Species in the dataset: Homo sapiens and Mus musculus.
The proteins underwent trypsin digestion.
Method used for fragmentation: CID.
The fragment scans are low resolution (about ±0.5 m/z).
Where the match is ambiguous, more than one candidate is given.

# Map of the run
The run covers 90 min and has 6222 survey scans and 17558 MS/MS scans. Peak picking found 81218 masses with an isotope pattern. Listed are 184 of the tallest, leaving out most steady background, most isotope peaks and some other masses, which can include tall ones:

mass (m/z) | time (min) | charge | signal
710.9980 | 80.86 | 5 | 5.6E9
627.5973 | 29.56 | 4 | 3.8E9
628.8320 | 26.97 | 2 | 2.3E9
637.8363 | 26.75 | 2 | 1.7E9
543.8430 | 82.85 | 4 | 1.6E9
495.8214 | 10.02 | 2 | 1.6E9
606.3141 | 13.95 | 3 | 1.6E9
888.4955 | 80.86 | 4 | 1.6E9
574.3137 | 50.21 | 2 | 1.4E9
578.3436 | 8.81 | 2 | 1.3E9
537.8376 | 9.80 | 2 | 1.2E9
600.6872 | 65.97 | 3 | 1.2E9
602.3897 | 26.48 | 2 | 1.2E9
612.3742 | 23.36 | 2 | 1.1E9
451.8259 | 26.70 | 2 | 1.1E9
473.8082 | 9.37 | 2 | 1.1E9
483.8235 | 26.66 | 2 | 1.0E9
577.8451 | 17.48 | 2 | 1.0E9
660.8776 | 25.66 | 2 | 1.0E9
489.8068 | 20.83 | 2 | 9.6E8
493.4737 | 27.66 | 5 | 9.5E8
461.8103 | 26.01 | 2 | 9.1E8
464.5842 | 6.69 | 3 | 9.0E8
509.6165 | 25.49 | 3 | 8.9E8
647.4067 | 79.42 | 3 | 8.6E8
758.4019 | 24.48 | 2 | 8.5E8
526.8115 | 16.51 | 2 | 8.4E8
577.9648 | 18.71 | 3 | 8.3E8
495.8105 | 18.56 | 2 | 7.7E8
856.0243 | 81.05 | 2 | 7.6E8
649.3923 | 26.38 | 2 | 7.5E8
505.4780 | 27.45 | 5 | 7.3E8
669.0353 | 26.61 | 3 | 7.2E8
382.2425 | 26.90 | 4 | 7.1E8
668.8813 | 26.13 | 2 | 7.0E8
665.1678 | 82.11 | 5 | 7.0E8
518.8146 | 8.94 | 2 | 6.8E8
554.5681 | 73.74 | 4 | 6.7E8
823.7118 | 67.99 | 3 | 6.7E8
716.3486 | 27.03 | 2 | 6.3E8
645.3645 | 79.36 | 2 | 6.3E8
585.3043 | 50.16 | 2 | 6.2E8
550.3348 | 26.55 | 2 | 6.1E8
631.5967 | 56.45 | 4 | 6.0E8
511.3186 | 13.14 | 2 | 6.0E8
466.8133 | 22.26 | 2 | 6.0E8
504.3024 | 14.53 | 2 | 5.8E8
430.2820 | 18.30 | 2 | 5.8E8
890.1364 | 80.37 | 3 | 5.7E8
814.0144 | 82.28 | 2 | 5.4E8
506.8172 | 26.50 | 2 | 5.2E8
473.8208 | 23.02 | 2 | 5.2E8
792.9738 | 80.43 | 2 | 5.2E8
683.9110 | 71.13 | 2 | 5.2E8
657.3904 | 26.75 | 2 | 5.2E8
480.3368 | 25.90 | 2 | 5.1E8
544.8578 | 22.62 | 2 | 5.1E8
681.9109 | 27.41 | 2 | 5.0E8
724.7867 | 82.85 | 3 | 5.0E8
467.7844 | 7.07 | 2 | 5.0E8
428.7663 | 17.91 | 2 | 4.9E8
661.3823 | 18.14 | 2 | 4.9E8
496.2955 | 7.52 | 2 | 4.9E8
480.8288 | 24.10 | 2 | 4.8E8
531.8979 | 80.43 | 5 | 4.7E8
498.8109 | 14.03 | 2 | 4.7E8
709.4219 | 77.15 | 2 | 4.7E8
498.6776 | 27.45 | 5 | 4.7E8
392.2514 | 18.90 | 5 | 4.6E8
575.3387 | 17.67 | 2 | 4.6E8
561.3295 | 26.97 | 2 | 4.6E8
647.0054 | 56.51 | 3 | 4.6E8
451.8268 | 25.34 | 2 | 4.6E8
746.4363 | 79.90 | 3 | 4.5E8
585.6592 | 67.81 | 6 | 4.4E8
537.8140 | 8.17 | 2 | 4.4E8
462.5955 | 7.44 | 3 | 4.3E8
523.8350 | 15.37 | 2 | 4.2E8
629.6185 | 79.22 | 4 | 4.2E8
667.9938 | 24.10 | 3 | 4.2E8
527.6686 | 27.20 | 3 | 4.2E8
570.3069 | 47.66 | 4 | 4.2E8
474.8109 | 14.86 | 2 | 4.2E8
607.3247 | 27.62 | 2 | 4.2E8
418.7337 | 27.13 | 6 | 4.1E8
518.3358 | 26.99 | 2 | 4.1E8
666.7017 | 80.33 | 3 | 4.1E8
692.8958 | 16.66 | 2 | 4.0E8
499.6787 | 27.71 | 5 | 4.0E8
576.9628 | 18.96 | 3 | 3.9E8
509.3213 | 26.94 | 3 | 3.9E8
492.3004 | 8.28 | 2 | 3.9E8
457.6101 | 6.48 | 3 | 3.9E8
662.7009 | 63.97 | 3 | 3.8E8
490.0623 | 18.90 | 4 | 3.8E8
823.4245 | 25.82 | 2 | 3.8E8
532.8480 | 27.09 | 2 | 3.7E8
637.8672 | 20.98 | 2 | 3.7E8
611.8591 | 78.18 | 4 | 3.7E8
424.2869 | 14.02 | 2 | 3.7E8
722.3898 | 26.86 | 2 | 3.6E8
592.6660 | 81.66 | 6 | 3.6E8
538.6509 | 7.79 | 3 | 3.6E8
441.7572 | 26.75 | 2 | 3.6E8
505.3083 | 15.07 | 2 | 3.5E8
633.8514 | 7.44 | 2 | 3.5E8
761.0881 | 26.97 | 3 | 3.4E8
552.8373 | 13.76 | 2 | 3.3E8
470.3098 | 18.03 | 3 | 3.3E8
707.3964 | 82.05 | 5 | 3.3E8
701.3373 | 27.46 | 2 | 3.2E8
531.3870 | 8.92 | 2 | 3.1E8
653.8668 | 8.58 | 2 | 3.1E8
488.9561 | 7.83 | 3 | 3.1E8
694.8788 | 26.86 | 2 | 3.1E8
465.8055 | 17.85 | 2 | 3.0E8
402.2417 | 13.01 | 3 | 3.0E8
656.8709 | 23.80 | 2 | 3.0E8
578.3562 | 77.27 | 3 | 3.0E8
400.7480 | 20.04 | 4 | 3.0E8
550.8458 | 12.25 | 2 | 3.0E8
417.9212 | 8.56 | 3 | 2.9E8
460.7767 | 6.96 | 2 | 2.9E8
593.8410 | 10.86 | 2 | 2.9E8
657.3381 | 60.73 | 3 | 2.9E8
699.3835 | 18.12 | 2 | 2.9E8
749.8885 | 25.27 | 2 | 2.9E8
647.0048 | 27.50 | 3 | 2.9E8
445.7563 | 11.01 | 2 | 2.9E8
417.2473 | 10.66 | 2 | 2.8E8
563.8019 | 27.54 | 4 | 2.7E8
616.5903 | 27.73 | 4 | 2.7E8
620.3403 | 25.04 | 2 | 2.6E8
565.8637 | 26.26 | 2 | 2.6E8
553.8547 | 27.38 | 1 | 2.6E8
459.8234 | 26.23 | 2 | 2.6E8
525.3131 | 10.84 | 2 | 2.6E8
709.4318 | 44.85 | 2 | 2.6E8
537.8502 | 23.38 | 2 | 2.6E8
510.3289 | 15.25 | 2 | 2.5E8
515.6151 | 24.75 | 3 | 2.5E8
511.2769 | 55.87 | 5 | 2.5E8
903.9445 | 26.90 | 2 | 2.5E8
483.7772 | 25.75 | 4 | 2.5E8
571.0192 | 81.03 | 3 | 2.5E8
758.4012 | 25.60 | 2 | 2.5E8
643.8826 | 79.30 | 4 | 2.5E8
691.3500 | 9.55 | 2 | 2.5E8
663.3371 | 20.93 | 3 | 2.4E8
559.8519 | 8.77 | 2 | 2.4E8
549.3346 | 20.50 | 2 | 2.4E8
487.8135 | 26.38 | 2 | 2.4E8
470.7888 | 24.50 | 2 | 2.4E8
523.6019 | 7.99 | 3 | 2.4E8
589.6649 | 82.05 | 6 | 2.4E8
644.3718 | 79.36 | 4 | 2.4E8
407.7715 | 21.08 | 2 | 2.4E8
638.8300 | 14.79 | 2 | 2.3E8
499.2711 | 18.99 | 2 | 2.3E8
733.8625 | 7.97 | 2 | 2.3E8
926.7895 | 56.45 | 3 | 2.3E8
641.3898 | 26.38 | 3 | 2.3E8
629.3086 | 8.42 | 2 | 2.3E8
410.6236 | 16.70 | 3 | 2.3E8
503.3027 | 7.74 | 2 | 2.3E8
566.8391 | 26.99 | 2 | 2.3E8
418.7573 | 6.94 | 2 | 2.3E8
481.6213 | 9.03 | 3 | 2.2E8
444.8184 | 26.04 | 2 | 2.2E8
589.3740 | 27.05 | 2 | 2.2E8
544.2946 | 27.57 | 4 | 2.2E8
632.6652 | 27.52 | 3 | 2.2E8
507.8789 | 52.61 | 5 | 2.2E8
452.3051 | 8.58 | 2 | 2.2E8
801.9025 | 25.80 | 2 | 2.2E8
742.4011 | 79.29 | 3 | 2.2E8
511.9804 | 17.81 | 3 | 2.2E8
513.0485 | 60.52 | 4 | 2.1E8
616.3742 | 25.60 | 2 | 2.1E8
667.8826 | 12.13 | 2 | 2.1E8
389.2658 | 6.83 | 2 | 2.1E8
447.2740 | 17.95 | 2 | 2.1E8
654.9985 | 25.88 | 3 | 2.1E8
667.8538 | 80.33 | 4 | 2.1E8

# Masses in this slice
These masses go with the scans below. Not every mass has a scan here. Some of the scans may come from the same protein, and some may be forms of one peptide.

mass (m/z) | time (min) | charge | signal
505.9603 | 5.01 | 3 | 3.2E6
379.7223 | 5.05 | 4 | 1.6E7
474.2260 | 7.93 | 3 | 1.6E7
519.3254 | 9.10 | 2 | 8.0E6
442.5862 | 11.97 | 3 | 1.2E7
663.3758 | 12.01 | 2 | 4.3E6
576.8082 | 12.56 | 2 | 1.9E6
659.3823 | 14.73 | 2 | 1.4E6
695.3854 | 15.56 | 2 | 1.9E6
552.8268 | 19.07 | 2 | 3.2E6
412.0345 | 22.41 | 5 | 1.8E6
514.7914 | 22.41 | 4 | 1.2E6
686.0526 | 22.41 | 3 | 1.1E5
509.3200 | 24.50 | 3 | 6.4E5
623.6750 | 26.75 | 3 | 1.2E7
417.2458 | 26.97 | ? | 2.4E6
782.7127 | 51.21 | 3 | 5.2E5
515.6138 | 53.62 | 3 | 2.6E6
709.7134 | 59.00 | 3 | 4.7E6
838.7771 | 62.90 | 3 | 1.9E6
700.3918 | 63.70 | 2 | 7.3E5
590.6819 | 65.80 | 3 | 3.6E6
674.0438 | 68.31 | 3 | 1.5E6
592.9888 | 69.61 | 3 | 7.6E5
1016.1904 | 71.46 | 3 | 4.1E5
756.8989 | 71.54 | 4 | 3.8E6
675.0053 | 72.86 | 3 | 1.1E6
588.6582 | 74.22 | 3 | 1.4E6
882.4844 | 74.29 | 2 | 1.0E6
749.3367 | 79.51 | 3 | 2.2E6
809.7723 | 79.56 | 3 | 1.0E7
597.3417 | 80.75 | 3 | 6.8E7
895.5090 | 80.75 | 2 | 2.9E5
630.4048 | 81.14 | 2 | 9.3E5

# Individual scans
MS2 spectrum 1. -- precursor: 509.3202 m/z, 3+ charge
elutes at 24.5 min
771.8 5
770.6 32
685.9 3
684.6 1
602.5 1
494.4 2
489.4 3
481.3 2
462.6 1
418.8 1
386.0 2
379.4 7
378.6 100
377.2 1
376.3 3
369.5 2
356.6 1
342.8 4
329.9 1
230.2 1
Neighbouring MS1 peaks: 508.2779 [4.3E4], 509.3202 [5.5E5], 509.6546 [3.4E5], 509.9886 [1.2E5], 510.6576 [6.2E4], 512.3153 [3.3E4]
Putative peptide: [TMT6plex]-RPGTDPALLK[TMT6plex]
Estimated confidence: 0.95
Protein: Translation initiation factor IF-2, mitochondrial (Mtif2, Q91YJ5)
Assigned peaks:
376.3	y1+
489.4	y2+
770.6	y5+
378.6	b5++

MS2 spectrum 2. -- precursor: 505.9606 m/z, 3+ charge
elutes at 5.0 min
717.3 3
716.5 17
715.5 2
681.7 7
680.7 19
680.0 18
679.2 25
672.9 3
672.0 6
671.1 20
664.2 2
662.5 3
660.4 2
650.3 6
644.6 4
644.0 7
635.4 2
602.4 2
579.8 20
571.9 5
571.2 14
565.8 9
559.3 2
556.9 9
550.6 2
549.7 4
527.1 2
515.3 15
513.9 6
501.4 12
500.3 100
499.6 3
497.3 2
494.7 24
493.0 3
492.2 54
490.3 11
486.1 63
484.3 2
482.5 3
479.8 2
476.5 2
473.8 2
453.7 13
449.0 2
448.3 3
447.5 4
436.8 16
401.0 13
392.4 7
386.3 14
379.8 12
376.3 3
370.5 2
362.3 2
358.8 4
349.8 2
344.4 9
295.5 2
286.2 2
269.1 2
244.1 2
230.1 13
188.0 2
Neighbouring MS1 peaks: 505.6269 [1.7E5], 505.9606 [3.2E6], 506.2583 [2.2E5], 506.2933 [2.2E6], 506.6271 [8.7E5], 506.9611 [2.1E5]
Putative peptide: [TMT6plex]-REERPENK[TMT6plex]
Estimated confidence: 0.95
Protein: Protein PRRC2C (Prrc2c, Q3TLH4)
Assigned peaks:
376.3	y1+
490.3	y2+
716.5	y4+
358.8	y4++
436.8	y5++
565.8	y7++
386.3	b1+
515.3	b2+
644.6	b3+
401.0	b4++
513.9	b6++
571.2	b7++
556.9	y7-H2O++
497.3	b2-H2O+
500.3	parent-H2O+++

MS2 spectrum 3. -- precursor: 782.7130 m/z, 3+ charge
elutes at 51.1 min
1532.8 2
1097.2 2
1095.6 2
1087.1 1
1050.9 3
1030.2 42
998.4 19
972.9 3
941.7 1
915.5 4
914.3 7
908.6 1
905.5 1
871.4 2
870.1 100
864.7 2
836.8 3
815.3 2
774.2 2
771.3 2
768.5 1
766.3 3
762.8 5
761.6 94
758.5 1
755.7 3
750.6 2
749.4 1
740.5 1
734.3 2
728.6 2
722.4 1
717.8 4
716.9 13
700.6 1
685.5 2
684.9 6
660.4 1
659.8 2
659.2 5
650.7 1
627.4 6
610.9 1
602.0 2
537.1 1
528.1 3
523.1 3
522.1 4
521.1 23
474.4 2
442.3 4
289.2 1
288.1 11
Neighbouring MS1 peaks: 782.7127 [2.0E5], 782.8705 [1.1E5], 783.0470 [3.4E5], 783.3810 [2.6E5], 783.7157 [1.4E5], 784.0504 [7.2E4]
Putative peptide: [TMT6plex]-SM[Oxidation]NLRPEEDDVPWEDLR
Estimated confidence: 0.99
Protein: N-alpha-acetyltransferase 25, NatB auxiliary subunit (Naa25, Q8BWZ3)
Assigned peaks:
288.1	y2+
914.3	y7+
750.6	y12++
602.0	b8++
716.9	b10++
766.3	b11++
1030.2	b15++
915.5	y7+ M+1

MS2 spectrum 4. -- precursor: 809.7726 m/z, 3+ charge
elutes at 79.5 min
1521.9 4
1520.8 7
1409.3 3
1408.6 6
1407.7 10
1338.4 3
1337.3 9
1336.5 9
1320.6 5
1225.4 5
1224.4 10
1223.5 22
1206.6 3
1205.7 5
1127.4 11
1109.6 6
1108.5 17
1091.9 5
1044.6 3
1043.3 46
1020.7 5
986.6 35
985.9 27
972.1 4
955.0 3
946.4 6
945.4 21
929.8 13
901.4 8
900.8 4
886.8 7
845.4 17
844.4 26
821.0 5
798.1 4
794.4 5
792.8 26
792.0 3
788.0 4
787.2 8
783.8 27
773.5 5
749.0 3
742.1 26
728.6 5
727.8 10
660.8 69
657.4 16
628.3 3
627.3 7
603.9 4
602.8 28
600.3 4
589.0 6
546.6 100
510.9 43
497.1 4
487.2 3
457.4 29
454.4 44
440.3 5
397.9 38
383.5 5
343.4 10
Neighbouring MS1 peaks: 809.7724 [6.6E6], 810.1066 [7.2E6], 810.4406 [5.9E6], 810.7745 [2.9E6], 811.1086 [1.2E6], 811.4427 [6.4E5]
Putative peptide: [TMT6plex]-SVALGHLLAIDYTGC[Carbamidomethyl]GINPAR
Estimated confidence: 0.99
Protein: Aquaporin-1 (Aqp1, Q02013)
Assigned peaks:
343.4	y3+
457.4	y4+
627.3	y6+
787.2	y7+
844.4	y8+
945.4	y9+
1108.5	y10+
1223.5	y11+
1336.5	y12+
1407.7	y13+
1520.8	y14+
487.2	b3+
600.3	b4+
657.4	b5+
794.4	b6+
397.9	b6++
454.4	b7++
1020.7	b8+
510.9	b8++
546.6	b9++
602.8	b10++
660.8	b11++
742.1	b12++
792.8	b13++
821.0	b14++
901.4	b15++
929.8	b16++
985.9	b17++
1043.3	b18++
1127.4	b20++
440.3	y4-NH3+
628.3	y6+ M+1
788.0	y7+ M+1
845.4	y8+ M+1
946.4	y9+ M+1
1109.6	y10+ M+1
1224.4	y11+ M+1
1337.3	y12+ M+1
1408.6	y13+ M+1
1521.9	y14+ M+1

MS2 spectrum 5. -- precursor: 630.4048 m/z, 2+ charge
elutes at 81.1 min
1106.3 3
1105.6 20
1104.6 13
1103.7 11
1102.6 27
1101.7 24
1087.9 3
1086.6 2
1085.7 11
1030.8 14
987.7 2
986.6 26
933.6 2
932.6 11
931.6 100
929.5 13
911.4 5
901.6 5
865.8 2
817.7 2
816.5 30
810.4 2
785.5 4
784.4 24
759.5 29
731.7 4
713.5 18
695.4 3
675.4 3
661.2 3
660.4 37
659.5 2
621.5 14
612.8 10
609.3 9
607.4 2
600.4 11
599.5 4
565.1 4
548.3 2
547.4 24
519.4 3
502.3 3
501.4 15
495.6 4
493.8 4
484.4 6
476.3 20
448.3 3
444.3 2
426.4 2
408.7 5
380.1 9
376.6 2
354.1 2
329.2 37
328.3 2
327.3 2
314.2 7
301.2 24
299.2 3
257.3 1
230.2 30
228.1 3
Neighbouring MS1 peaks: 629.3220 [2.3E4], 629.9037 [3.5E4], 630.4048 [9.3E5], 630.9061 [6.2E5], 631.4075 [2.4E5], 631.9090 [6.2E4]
Putative peptide: [TMT6plex]-VFALVGLGVR
Estimated confidence: 0.99
Protein: Ubiquitin-like modifier-activating enzyme 7 (Uba7, Q9DBK7)
Assigned peaks:
444.3	y4+
501.4	y5+
600.4	y6+
713.5	y7+
784.4	y8+
931.6	y9+
329.2	b1+
476.3	b2+
547.4	b3+
660.4	b4+
759.5	b5+
816.5	b6+
929.5	b7+
986.6	b8+
1085.7	b9+
314.2	y3-NH3+
695.4	y7-H2O+
301.2	a1+
448.3	a2+
519.4	a3+
901.6	a7+
621.5	parent-H2O++
502.3	y5+ M+1
548.3	b3+ M+1
785.5	y8+ M+1
817.7	b6+ M+1
932.6	y9+ M+1
987.7	b8+ M+1
1086.6	b9+ M+1

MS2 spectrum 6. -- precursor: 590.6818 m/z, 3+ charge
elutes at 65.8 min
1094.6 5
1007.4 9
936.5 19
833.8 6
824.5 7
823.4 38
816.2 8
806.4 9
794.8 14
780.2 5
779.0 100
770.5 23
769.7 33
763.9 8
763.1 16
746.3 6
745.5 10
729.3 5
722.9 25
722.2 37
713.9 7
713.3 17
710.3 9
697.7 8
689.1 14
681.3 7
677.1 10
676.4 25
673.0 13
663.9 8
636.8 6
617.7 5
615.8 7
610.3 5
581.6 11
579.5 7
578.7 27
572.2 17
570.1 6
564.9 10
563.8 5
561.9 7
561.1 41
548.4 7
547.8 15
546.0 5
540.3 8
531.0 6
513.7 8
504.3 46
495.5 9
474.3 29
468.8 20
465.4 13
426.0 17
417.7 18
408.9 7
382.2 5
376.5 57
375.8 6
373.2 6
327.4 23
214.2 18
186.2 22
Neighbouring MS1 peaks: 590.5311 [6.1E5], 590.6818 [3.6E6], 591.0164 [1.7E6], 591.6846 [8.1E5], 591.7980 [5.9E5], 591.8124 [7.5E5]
Putative peptide: NVIVNGLILASDGQK[TMT6plex]
Estimated confidence: 0.99
Protein: Isoleucine--tRNA ligase, cytoplasmic (Iars1, Q8BU30)
Assigned peaks:
376.5	y1+
504.3	y2+
561.1	y3+
676.4	y4+
763.1	y5+
382.2	y5++
417.7	y6++
474.3	y7++
531.0	y8++
615.8	y10++
673.0	y11++
722.2	y12++
779.0	y13++
214.2	b2+
426.0	b4+
540.3	b5+
710.3	b7+
823.4	b8+
936.5	b9+
468.8	b9++
1007.4	b10+
1094.6	b11+
547.8	b11++
465.4	y7-H2O++
663.9	y11-H2O++
713.3	y12-H2O++
495.5	b10-H2O++
689.1	b14-H2O++
186.2	a2+
824.5	b8+ M+1

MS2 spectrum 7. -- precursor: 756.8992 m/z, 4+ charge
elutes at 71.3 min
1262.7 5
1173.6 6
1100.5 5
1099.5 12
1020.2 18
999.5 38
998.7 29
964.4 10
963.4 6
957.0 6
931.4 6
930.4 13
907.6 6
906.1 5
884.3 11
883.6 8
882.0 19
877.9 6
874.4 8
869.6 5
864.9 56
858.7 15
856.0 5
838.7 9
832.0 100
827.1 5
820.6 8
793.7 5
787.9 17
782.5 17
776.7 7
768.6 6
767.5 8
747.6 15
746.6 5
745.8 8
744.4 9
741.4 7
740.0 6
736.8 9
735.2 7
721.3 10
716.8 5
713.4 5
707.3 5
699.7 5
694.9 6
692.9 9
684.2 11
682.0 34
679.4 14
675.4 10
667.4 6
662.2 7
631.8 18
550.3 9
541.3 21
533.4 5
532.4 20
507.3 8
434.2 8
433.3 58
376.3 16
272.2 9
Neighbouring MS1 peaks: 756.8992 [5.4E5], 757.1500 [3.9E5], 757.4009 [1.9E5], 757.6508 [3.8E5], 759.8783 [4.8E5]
Putative peptide: [TMT6plex]-YGGPPPDSVYSGQQPSVGTEIFVGK[TMT6plex]
Estimated confidence: 0.90
Protein: Heterogeneous nuclear ribonucleoprotein Q (Syncrip, Q7TMK9)
Assigned peaks:
376.3	y1+
433.3	y2+
532.4	y3+
679.4	y4+
682.0	y11++
745.8	y12++
838.7	y14++
882.0	y15++
507.3	b3+
1099.5	b9+
550.3	b9++
1262.7	b10+
675.4	b11++
832.0	b14++
1173.6	b21++
694.9	b12-H2O++
964.4	b17-H2O++
434.2	y2+ M+1
533.4	y3+ M+1
1100.5	b9+ M+1

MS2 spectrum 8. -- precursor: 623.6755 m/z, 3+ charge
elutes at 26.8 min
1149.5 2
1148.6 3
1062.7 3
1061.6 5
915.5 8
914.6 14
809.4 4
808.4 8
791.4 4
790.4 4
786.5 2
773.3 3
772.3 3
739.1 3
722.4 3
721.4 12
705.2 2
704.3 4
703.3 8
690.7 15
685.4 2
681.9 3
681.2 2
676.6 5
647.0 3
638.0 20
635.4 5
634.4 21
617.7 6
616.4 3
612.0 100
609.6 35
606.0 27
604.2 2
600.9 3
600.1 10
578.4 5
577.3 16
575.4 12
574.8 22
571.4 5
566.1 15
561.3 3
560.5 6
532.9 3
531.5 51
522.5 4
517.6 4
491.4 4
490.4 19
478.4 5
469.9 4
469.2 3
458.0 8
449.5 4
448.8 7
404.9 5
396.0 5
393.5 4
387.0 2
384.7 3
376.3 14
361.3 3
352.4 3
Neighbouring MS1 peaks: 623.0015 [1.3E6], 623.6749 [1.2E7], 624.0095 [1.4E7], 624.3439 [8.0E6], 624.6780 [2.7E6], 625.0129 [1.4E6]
Putative peptide: [TMT6plex]-VLEGGTQFSSGSNK[TMT6plex]
Estimated confidence: 0.99
Protein: Ubiquitin-like modifier-activating enzyme 7 (Uba7, Q9DBK7)
Assigned peaks:
376.3	y1+
490.4	y2+
577.3	y3+
634.4	y4+
721.4	y5+
808.4	y6+
478.4	y7++
571.4	b3+
685.4	b5+
786.5	b6+
914.6	b7+
458.0	b7++
1061.6	b8+
531.5	b8++
1148.6	b9+
574.8	b9++
690.7	b12++
616.4	y4-H2O+
790.4	y6-H2O+
791.4	y6-NH3+
566.1	b9-H2O++
609.6	b10-H2O++
638.0	b11-H2O++
491.4	y2+ M+1
578.4	y3+ M+1
635.4	y4+ M+1
722.4	y5+ M+1
809.4	y6+ M+1
915.5	b7+ M+1
1062.7	b8+ M+1
1149.5	b9+ M+1

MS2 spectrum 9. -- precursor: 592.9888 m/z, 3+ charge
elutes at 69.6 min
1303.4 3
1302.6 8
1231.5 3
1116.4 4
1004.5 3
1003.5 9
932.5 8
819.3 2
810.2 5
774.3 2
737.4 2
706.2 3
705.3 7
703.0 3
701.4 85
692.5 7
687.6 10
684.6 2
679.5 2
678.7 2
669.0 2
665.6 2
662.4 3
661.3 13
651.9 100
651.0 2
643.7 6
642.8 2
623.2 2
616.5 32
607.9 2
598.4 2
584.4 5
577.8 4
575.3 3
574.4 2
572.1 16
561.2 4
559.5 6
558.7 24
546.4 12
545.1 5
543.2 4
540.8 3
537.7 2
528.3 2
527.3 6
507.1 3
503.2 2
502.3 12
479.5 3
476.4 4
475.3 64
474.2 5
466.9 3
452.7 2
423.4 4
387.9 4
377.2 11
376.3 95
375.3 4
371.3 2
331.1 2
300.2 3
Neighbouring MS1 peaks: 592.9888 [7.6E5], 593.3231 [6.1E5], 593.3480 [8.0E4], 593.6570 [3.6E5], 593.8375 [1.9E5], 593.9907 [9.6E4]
Putative peptide: [TMT6plex]-DTDQRSSPDVAK[TMT6plex]
Estimated confidence: 0.60
Could also be: [TMT6plex]-DTDQRSSPDAVK[TMT6plex] [0.15]
These differ by one swap of neighbours.
Protein: Doublesex- and mab-3-related transcription factor 3 (DMRT3, Q9NQL9, Homo sapiens), if the peptide is right
Assigned peaks for the first candidate:
376.3	y1+
546.4	y3+
561.2	b3+
1116.4	b8+
558.7	b8++
1231.5	b9+
616.5	b9++
701.4	b11++
661.3	y4+ or a4+
377.2	y1+ M+1

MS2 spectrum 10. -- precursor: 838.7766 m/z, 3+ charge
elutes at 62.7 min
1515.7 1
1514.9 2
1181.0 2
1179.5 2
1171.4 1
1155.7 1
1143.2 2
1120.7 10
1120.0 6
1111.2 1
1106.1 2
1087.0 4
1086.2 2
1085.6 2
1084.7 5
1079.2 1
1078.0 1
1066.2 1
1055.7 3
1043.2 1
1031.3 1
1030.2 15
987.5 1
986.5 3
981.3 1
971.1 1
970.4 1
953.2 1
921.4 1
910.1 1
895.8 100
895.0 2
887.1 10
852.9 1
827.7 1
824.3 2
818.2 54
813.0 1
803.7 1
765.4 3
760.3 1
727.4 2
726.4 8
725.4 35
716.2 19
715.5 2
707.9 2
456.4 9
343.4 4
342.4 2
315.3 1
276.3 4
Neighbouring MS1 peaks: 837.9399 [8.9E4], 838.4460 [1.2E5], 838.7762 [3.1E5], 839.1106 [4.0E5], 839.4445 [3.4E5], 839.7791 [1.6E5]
Putative peptide: [TMT6plex]-ILPGDPFDNSSRPSQVVAETR
Estimated confidence: 0.99
Protein: Elongation factor 2 (Eef2, P58252)
Assigned peaks:
276.3	y2+
986.5	y9+
716.2	y13++
895.8	y16++
1030.2	y19++
1087.0	y20++
343.4	b1+
456.4	b2+
1084.7	b8+
1055.7	b18++
1120.0	b19++
987.5	y9+ M+1
1085.6	b8+ M+1

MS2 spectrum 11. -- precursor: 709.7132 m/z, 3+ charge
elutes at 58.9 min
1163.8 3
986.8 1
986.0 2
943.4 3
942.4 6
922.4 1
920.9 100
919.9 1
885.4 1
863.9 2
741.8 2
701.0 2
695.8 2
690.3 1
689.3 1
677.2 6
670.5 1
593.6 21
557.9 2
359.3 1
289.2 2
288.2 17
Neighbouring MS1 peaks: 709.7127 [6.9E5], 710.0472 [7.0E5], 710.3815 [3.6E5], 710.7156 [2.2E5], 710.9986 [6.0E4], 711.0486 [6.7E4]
Putative peptide: [TMT6plex]-EIVVIHQDPEALEDIR, carrying a sodium ion in place of a proton (+21.982 Da) at an undetermined site
Estimated confidence: 0.40
Protein: Isoleucine--tRNA ligase, cytoplasmic (Iars1, Q8BU30), if the peptide is right
Assigned peaks:
288.2	y2+
942.4	y8+
670.5	b4+
593.6	b8++
920.9	b14++
943.4	y8+ M+1

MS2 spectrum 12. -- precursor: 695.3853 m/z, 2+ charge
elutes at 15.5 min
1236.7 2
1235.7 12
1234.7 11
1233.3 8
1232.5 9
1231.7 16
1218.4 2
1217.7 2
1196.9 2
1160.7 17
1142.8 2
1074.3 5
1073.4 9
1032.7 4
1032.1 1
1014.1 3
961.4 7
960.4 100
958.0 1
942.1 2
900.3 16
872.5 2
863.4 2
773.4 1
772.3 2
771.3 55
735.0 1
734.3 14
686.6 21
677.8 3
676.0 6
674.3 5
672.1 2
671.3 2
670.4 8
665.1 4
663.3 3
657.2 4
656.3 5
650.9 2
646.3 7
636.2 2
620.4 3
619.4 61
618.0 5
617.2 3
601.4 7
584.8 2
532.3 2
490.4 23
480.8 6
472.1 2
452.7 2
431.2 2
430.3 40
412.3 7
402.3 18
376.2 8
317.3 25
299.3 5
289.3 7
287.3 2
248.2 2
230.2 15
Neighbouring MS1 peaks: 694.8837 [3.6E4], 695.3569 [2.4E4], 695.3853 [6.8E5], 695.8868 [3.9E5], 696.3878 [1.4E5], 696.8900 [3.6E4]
Putative peptide: [TMT6plex]-SLPEDENK[TMT6plex]
Estimated confidence: 0.99
Protein: E3 ubiquitin-protein ligase UBR2 (Ubr2, Q6WKZ8)
Assigned peaks:
376.2	y1+
490.4	y2+
619.4	y3+
734.3	y4+
863.4	y5+
960.4	y6+
480.8	y6++
1073.4	y7+
317.3	b1+
430.3	b2+
656.3	b4+
771.3	b5+
900.3	b6+
601.4	y3-H2O+
412.3	b2-H2O+
289.3	a1+
402.3	a2+
686.6	parent-H2O++
431.2	b2+ M+1
620.4	y3+ M+1
772.3	b5+ M+1
961.4	y6+ M+1
1074.3	y7+ M+1

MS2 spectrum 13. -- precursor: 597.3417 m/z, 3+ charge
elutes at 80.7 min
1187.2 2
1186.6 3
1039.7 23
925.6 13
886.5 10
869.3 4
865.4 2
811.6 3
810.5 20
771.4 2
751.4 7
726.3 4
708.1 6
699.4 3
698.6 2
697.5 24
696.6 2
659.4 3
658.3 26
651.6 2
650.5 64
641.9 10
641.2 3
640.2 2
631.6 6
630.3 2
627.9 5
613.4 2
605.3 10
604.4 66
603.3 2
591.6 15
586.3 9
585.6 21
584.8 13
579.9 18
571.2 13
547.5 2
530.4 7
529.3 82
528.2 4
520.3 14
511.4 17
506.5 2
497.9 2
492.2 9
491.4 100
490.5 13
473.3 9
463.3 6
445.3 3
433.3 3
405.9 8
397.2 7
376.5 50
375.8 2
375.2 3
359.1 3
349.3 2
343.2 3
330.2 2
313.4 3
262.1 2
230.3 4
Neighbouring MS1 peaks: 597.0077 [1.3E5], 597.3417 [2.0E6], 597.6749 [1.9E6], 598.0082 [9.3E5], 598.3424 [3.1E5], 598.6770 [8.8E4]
Putative peptide: [TMT6plex]-EGIPALDNFLDK[TMT6plex]
Estimated confidence: 0.99
Protein: Elongation factor 2 (Eef2, P58252)
Assigned peaks:
376.5	y1+
491.4	y2+
604.4	y3+
751.4	y4+
433.3	y5++
547.5	y7++
631.6	y9++
359.1	b1+
529.3	b3+
697.5	b5+
810.5	b6+
405.9	b6++
925.6	b7+
463.3	b7++
1039.7	b8+
520.3	b8++
1186.6	b9+
650.5	b10++
473.3	y2-H2O+
586.3	y3-H2O+
584.8	b9-H2O++
511.4	b3-H2O+ or b8-H2O++
591.6	parent-H2O+++
492.2	y2+ M+1
530.4	b3+ M+1
605.3	y3+ M+1
698.6	b5+ M+1
811.6	b6+ M+1

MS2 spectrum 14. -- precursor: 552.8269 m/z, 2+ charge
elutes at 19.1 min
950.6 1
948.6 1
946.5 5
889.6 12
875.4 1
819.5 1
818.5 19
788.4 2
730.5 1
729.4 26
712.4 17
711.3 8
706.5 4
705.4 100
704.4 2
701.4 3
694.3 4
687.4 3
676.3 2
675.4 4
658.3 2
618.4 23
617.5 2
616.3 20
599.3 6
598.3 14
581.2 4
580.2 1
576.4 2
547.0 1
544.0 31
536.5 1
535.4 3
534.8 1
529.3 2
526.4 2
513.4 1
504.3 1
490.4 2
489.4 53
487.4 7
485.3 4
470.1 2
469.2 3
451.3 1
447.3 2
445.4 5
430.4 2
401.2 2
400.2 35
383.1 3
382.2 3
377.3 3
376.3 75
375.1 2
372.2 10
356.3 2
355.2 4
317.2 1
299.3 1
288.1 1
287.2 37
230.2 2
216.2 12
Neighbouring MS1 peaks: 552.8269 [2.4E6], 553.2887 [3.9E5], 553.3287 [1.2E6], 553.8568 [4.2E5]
Putative peptide: TNAISEIK[TMT6plex]
Estimated confidence: 0.99
Protein: Drebrin-like protein (Dbnl, Q62418)
Assigned peaks:
376.3	y1+
489.4	y2+
618.4	y3+
705.4	y4+
818.5	y5+
889.6	y6+
445.4	y6++
216.2	b2+
287.2	b3+
400.2	b4+
487.4	b5+
616.3	b6+
729.4	b7+
687.4	y4-H2O+
382.2	b4-H2O+
469.2	b5-H2O+
598.3	b6-H2O+
711.3	b7-H2O+
712.4	b7-NH3+
372.2	a4+
701.4	a7+
544.0	parent-H2O++
377.3	y1+ M+1
401.2	b4+ M+1
490.4	y2+ M+1
617.5	b6+ M+1
706.5	y4+ M+1
730.5	b7+ M+1
819.5	y5+ M+1

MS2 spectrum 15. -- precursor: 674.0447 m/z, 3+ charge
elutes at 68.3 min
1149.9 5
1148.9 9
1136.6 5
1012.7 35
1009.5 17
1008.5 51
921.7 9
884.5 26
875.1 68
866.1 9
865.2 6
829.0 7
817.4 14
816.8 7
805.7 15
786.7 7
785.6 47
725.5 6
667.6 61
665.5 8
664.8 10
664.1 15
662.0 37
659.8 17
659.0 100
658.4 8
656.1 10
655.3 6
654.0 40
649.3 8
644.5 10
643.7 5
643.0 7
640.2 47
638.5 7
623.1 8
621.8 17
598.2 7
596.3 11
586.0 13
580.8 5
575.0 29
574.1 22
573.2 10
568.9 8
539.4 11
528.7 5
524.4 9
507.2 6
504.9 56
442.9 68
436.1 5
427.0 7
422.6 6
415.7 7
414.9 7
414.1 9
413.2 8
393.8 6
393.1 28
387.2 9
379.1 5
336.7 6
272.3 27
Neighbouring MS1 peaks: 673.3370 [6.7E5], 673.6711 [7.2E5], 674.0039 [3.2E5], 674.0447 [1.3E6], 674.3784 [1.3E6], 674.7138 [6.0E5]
Putative peptide: [TMT6plex]-QASGVLVQPWEGPGLPR
Estimated confidence: 0.99
Protein: 2'-5'-oligoadenylate synthase 3 (Oas3, Q8VI93)
Assigned peaks:
272.3	y2+
539.4	y5+
596.3	y6+
725.5	y7+
1008.5	y9+
504.9	y9++
1136.6	y10+
568.9	y10++
785.6	b6+
884.5	b7+
442.9	b7++
1012.7	b8+
507.2	b8++
875.1	b15++
655.3	b5-NH3+
866.1	b15-H2O++
644.5	a5+
786.7	b6+ M+1
1009.5	y9+ M+1

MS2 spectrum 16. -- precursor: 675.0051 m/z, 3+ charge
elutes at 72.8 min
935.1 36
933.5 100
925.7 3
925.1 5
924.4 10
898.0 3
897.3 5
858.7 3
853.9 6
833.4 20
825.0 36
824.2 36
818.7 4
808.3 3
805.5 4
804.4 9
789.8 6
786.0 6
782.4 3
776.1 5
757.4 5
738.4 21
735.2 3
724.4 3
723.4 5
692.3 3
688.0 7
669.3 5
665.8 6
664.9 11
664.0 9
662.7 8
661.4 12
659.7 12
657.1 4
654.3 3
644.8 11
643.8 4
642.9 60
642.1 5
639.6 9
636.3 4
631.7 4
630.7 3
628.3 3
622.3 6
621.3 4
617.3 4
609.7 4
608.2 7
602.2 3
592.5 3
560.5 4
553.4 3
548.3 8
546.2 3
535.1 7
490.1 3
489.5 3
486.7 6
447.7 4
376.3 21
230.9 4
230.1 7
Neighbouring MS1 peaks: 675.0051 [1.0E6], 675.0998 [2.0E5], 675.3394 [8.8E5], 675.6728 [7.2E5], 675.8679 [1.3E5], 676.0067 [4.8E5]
Putative peptide: [TMT6plex]-SSC[Carbamidomethyl]QIIQFMEGDK[TMT6plex] with a sodium ion in place of a proton (+21.982 Da) (unlocalised)
Estimated confidence: 0.40
Protein: DDB1- and CUL4-associated factor 8 (Dcaf8, Q8N7N5), if the peptide is right
Assigned peaks:
376.3	y1+
548.3	y3+
553.4	y7++
853.9	y12++
692.3	b4+
662.7	b9++
738.4	b10++
824.2	b12++

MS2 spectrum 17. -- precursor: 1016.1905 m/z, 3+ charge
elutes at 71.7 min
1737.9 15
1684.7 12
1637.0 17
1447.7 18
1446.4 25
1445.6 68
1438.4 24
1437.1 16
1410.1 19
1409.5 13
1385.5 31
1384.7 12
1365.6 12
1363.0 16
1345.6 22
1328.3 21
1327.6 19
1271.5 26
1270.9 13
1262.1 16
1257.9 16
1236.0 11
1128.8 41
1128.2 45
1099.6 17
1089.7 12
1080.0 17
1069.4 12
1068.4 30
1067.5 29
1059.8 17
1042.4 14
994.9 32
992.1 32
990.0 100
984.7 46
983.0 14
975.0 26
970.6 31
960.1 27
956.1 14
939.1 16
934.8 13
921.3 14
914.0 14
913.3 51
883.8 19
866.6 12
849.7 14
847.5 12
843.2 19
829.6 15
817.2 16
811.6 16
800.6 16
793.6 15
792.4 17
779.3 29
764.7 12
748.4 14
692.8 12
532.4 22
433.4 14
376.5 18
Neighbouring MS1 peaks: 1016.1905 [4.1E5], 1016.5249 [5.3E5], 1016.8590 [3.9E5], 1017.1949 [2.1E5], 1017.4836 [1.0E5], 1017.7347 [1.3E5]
Putative peptide: no reliable match

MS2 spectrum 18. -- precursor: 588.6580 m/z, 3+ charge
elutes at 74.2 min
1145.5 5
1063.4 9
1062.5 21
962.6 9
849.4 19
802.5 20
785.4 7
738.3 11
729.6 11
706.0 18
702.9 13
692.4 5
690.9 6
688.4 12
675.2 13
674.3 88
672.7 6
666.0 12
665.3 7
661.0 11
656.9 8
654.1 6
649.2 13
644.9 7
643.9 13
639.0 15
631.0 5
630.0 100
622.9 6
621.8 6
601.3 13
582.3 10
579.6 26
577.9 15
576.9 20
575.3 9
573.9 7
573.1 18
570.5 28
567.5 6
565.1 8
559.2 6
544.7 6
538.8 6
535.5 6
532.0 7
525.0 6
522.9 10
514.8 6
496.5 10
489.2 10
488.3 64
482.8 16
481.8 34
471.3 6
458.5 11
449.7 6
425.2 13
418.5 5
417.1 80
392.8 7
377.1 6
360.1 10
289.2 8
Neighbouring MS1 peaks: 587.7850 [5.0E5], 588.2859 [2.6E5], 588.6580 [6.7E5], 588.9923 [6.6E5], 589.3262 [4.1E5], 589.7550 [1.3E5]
Putative peptide: [TMT6plex]-SQGFSLLNSLAGANR
Estimated confidence: 0.99
Protein: Alpha- and gamma-adaptin-binding protein p34 (Aagab, Q8R2R3)
Assigned peaks:
289.2	y2+
360.1	y3+
417.1	y4+
488.3	y5+
601.3	y6+
688.4	y7+
802.5	y8+
458.5	y9++
514.8	y10++
649.2	b4+
849.4	b6+
962.6	b7+
481.8	b7++
538.8	b8++
582.3	b9++
639.0	b10++
674.3	b11++
702.9	b12++
738.3	b13++
785.4	y8-NH3+
392.8	y8-H2O++
622.9	y12-H2O++
1145.5	b9-H2O+
630.0	b10-H2O++
729.6	b13-H2O++
489.2	y5+ M+1

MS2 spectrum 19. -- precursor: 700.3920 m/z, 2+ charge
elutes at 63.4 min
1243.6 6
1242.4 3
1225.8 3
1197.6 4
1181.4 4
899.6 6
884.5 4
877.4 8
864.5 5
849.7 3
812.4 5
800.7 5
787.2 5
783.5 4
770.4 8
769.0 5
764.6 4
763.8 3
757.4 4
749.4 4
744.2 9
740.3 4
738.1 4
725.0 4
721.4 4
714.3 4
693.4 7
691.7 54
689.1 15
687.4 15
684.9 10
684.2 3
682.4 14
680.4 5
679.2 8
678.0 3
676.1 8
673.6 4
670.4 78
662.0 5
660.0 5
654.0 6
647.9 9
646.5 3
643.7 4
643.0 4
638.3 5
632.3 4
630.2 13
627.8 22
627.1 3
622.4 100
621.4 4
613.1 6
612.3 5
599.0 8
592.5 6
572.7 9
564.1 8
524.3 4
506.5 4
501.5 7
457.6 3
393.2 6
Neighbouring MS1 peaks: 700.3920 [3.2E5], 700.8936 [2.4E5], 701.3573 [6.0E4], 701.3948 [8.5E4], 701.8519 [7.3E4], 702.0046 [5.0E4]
Putative peptide: [TMT6plex]-YIIEELNVR with a sodium ion in place of a proton (+21.982 Da) (unlocalised)
Estimated confidence: 0.90
Protein: Isoleucine--tRNA ligase, cytoplasmic (Iars1, Q8BU30)
Assigned peaks:
630.2	y5+
393.2	b1+
506.5	b2+
770.4	b4+
899.6	b5+
1225.8	b8+
612.3	y5-H2O+
877.4	y7-NH3+
691.7	parent-H2O++

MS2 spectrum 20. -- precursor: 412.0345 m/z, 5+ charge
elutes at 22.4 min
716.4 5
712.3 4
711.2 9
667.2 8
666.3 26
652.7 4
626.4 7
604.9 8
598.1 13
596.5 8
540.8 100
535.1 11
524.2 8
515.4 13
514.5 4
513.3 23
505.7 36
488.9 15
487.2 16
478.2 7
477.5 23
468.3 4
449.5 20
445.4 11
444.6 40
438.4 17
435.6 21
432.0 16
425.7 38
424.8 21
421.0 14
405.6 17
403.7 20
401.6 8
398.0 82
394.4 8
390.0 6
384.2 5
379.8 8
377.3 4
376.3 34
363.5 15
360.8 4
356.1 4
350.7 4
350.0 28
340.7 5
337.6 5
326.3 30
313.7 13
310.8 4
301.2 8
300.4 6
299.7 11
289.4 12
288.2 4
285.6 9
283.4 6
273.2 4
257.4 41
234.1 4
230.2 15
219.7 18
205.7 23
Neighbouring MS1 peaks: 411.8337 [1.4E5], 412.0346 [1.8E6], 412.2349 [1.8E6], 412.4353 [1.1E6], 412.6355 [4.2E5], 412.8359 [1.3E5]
Putative peptide: [TMT6plex]-AHC[Carbamidomethyl]LHQAFHVLHK[TMT6plex]
Estimated confidence: 0.99
Protein: Ubiquitin-like modifier-activating enzyme 7 (Uba7, Q9DBK7)
Assigned peaks:
376.3	y1+
513.3	y2+
257.4	y2++
626.4	y3+
313.7	y3++
363.5	y4++
432.0	y5++
505.7	y6++
540.8	y7++
604.9	y8++
301.2	b1+
438.4	b2+
219.7	b2++
299.7	b3++
711.2	b4+
424.8	b5++
488.9	b6++
524.2	b7++
598.1	b8++
666.3	b9++
444.6	b9+++
273.2	a1+
515.4	b7-H2O++ or b11+++
377.3	y1+ M+1
712.3	b4+ M+1

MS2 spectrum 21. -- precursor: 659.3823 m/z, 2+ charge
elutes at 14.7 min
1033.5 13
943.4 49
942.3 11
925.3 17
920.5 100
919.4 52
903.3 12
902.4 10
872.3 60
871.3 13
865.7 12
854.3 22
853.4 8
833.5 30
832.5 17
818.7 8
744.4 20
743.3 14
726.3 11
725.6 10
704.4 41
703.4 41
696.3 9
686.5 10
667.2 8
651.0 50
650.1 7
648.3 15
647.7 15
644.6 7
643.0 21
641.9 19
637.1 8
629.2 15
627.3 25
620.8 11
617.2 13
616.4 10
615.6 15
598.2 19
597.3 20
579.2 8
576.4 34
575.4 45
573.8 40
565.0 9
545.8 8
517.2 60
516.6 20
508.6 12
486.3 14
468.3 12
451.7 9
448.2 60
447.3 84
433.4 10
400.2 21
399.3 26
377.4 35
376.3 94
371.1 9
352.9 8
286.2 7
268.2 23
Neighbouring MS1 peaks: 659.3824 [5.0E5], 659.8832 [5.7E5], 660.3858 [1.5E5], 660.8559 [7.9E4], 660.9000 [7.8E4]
Putative peptide: ATIISEQQAK[TMT6plex]
Estimated confidence: 0.99
Protein: Signal transducer and activator of transcription 5B (Stat5b, P42232) (or a close relative)
Assigned peaks:
376.3	y1+
447.3	y2+
575.4	y3+
703.4	y4+
832.5	y5+
919.4	y6+
517.2	y7++
573.8	y8++
286.2	b3+
399.3	b4+
486.3	b5+
743.3	b7+
268.2	b3-H2O+
468.3	b5-H2O+
597.3	b6-H2O+
726.3	b7-NH3+
853.4	b8-H2O+

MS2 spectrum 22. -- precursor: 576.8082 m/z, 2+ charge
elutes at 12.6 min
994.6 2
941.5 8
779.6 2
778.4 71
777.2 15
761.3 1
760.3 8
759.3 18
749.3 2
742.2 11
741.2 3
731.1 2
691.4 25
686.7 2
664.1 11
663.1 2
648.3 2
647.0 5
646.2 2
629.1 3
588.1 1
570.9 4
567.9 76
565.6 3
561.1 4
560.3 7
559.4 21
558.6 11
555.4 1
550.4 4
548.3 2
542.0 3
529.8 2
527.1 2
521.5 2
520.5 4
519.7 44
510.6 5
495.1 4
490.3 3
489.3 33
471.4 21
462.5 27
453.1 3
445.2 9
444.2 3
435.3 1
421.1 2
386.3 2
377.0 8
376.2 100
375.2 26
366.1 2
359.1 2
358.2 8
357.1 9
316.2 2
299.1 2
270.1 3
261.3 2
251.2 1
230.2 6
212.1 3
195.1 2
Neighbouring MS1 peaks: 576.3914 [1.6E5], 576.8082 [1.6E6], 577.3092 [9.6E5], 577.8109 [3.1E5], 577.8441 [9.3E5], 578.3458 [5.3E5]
Putative peptide: NPYSDSIK[TMT6plex]
Estimated confidence: 0.99
Protein: E3 ubiquitin-protein ligase UBR2 (Ubr2, Q6WKZ8)
Assigned peaks:
376.2	y1+
489.3	y2+
691.4	y4+
778.4	y5+
941.5	y6+
519.7	y7++
212.1	b2+
375.2	b3+
664.1	b6+
777.2	b7+
357.1	b3-H2O+
444.2	b4-H2O+
445.2	b4-NH3+
646.2	b6-H2O+
759.3	b7-H2O+
462.5	y6-H2O++ or b4+
471.4	y6++ or y2-H2O+
567.9	parent-H2O++
490.3	y2+ M+1

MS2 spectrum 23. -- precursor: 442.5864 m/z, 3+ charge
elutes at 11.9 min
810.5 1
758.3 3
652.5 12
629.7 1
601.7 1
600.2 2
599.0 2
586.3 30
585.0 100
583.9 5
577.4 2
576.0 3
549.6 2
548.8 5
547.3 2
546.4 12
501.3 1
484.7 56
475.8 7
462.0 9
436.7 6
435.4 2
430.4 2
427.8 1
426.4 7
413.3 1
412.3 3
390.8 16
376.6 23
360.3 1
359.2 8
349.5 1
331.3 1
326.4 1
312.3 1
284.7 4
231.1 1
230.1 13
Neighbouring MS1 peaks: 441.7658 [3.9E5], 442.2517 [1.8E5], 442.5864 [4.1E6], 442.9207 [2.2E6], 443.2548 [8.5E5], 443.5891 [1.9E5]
Putative peptide: [TMT6plex]-EAAQEAVK[TMT6plex] and a sodium ion in place of a proton (+21.982 Da), position not fixed by the fragments
Estimated confidence: 0.90
Protein: Heterogeneous nuclear ribonucleoprotein Q (Syncrip, Q7TMK9) (or a close relative)
Assigned peaks:
376.6	y1+
546.4	y3+
484.7	y7++
359.2	b1+
390.8	b5++
426.4	b6++
412.3	b2-H2O+
360.3	b1+ M+1
413.3	b2-H2O+ M+1
547.3	y3+ M+1

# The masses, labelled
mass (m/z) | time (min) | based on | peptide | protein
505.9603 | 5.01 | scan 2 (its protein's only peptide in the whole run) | [TMT6plex]-REERPENK[TMT6plex] | Prrc2c (rests on one peptide)
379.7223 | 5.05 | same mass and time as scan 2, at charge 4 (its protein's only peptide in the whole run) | [TMT6plex]-REERPENK[TMT6plex] | Prrc2c (rests on one peptide)
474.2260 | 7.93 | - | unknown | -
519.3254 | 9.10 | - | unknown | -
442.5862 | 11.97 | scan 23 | [TMT6plex]-EAAQEAVK[TMT6plex] plus a sodium ion in place of a proton (+21.982 Da), site not determined | Syncrip (or a close relative)
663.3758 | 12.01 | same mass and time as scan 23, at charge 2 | [TMT6plex]-EAAQEAVK[TMT6plex] + a sodium ion in place of a proton (+21.982 Da) (site open) | Syncrip (or a close relative)
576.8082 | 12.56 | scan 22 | NPYSDSIK[TMT6plex] | Ubr2
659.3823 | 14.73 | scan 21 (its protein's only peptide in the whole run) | ATIISEQQAK[TMT6plex] | Stat5b (or a close relative) (rests on one peptide)
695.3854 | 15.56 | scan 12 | [TMT6plex]-SLPEDENK[TMT6plex] | Ubr2
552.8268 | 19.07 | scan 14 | TNAISEIK[TMT6plex] | Dbnl
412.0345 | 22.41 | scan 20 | [TMT6plex]-AHC[Carbamidomethyl]LHQAFHVLHK[TMT6plex] | Uba7
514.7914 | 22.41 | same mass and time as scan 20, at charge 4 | [TMT6plex]-AHC[Carbamidomethyl]LHQAFHVLHK[TMT6plex] | Uba7
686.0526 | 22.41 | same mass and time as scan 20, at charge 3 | [TMT6plex]-AHC[Carbamidomethyl]LHQAFHVLHK[TMT6plex] | Uba7
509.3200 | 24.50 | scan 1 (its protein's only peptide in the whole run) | [TMT6plex]-RPGTDPALLK[TMT6plex] | Mtif2 (rests on one peptide)
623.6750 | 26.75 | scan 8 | [TMT6plex]-VLEGGTQFSSGSNK[TMT6plex] | Uba7
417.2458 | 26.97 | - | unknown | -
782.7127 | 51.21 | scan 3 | [TMT6plex]-SM[Oxidation]NLRPEEDDVPWEDLR | Naa25
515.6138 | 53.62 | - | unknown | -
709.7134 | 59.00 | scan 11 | [TMT6plex]-EIVVIHQDPEALEDIR plus a sodium ion in place of a proton (+21.982 Da), site not determined (only a guess) | Iars1, if the peptide is right
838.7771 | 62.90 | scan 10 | [TMT6plex]-ILPGDPFDNSSRPSQVVAETR | Eef2
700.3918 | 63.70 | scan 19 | [TMT6plex]-YIIEELNVR + a sodium ion in place of a proton (+21.982 Da) (site open) | Iars1
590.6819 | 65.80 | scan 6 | NVIVNGLILASDGQK[TMT6plex] | Iars1
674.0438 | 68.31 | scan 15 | [TMT6plex]-QASGVLVQPWEGPGLPR | Oas3
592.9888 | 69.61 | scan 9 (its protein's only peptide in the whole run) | [TMT6plex]-DTDQRSSPDVAK[TMT6plex] (uncertain) | DMRT3, if the peptide is right (rests on one peptide)
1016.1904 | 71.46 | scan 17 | unknown | -
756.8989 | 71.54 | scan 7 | [TMT6plex]-YGGPPPDSVYSGQQPSVGTEIFVGK[TMT6plex] | Syncrip
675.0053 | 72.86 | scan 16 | [TMT6plex]-SSC[Carbamidomethyl]QIIQFMEGDK[TMT6plex] with a sodium ion in place of a proton (+21.982 Da); the site is not settled (only a guess) | Dcaf8, if the peptide is right
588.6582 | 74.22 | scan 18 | [TMT6plex]-SQGFSLLNSLAGANR | Aagab
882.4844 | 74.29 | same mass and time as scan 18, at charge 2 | [TMT6plex]-SQGFSLLNSLAGANR | Aagab
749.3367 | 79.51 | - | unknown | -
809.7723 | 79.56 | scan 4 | [TMT6plex]-SVALGHLLAIDYTGC[Carbamidomethyl]GINPAR | Aqp1
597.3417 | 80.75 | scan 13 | [TMT6plex]-EGIPALDNFLDK[TMT6plex] | Eef2
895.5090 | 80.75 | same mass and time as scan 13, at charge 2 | [TMT6plex]-EGIPALDNFLDK[TMT6plex] | Eef2
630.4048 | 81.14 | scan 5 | [TMT6plex]-VFALVGLGVR | Uba7

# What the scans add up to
- Scans 5, 8 and 20: 3 peptides of Ubiquitin-like modifier-activating enzyme 7 (Uba7, Q9DBK7). These scans cover residues 278-290, 437-446 and 672-685 of its 977 residues.
- Scans 6 and 19: 2 peptides of Isoleucine--tRNA ligase, cytoplasmic (Iars1, Q8BU30). These scans cover residues 586-600 and 869-877 of its 1262 residues. Scan 11 may belong here too.
- Scans 7 and 23: 2 peptides of Heterogeneous nuclear ribonucleoprotein Q (Syncrip, Q7TMK9). These scans cover residues 144-168 and 214-221 of its 623 residues. 1 of the peptides could also come from a close relative.
- Scans 10 and 13: 2 peptides of Elongation factor 2 (Eef2, P58252). These scans cover residues 819-839 and 846-857 of its 858 residues.
- Scans 12 and 22: 2 peptides of E3 ubiquitin-protein ligase UBR2 (Ubr2, Q6WKZ8). These scans cover residues 799-806 and 1295-1302 of its 1755 residues.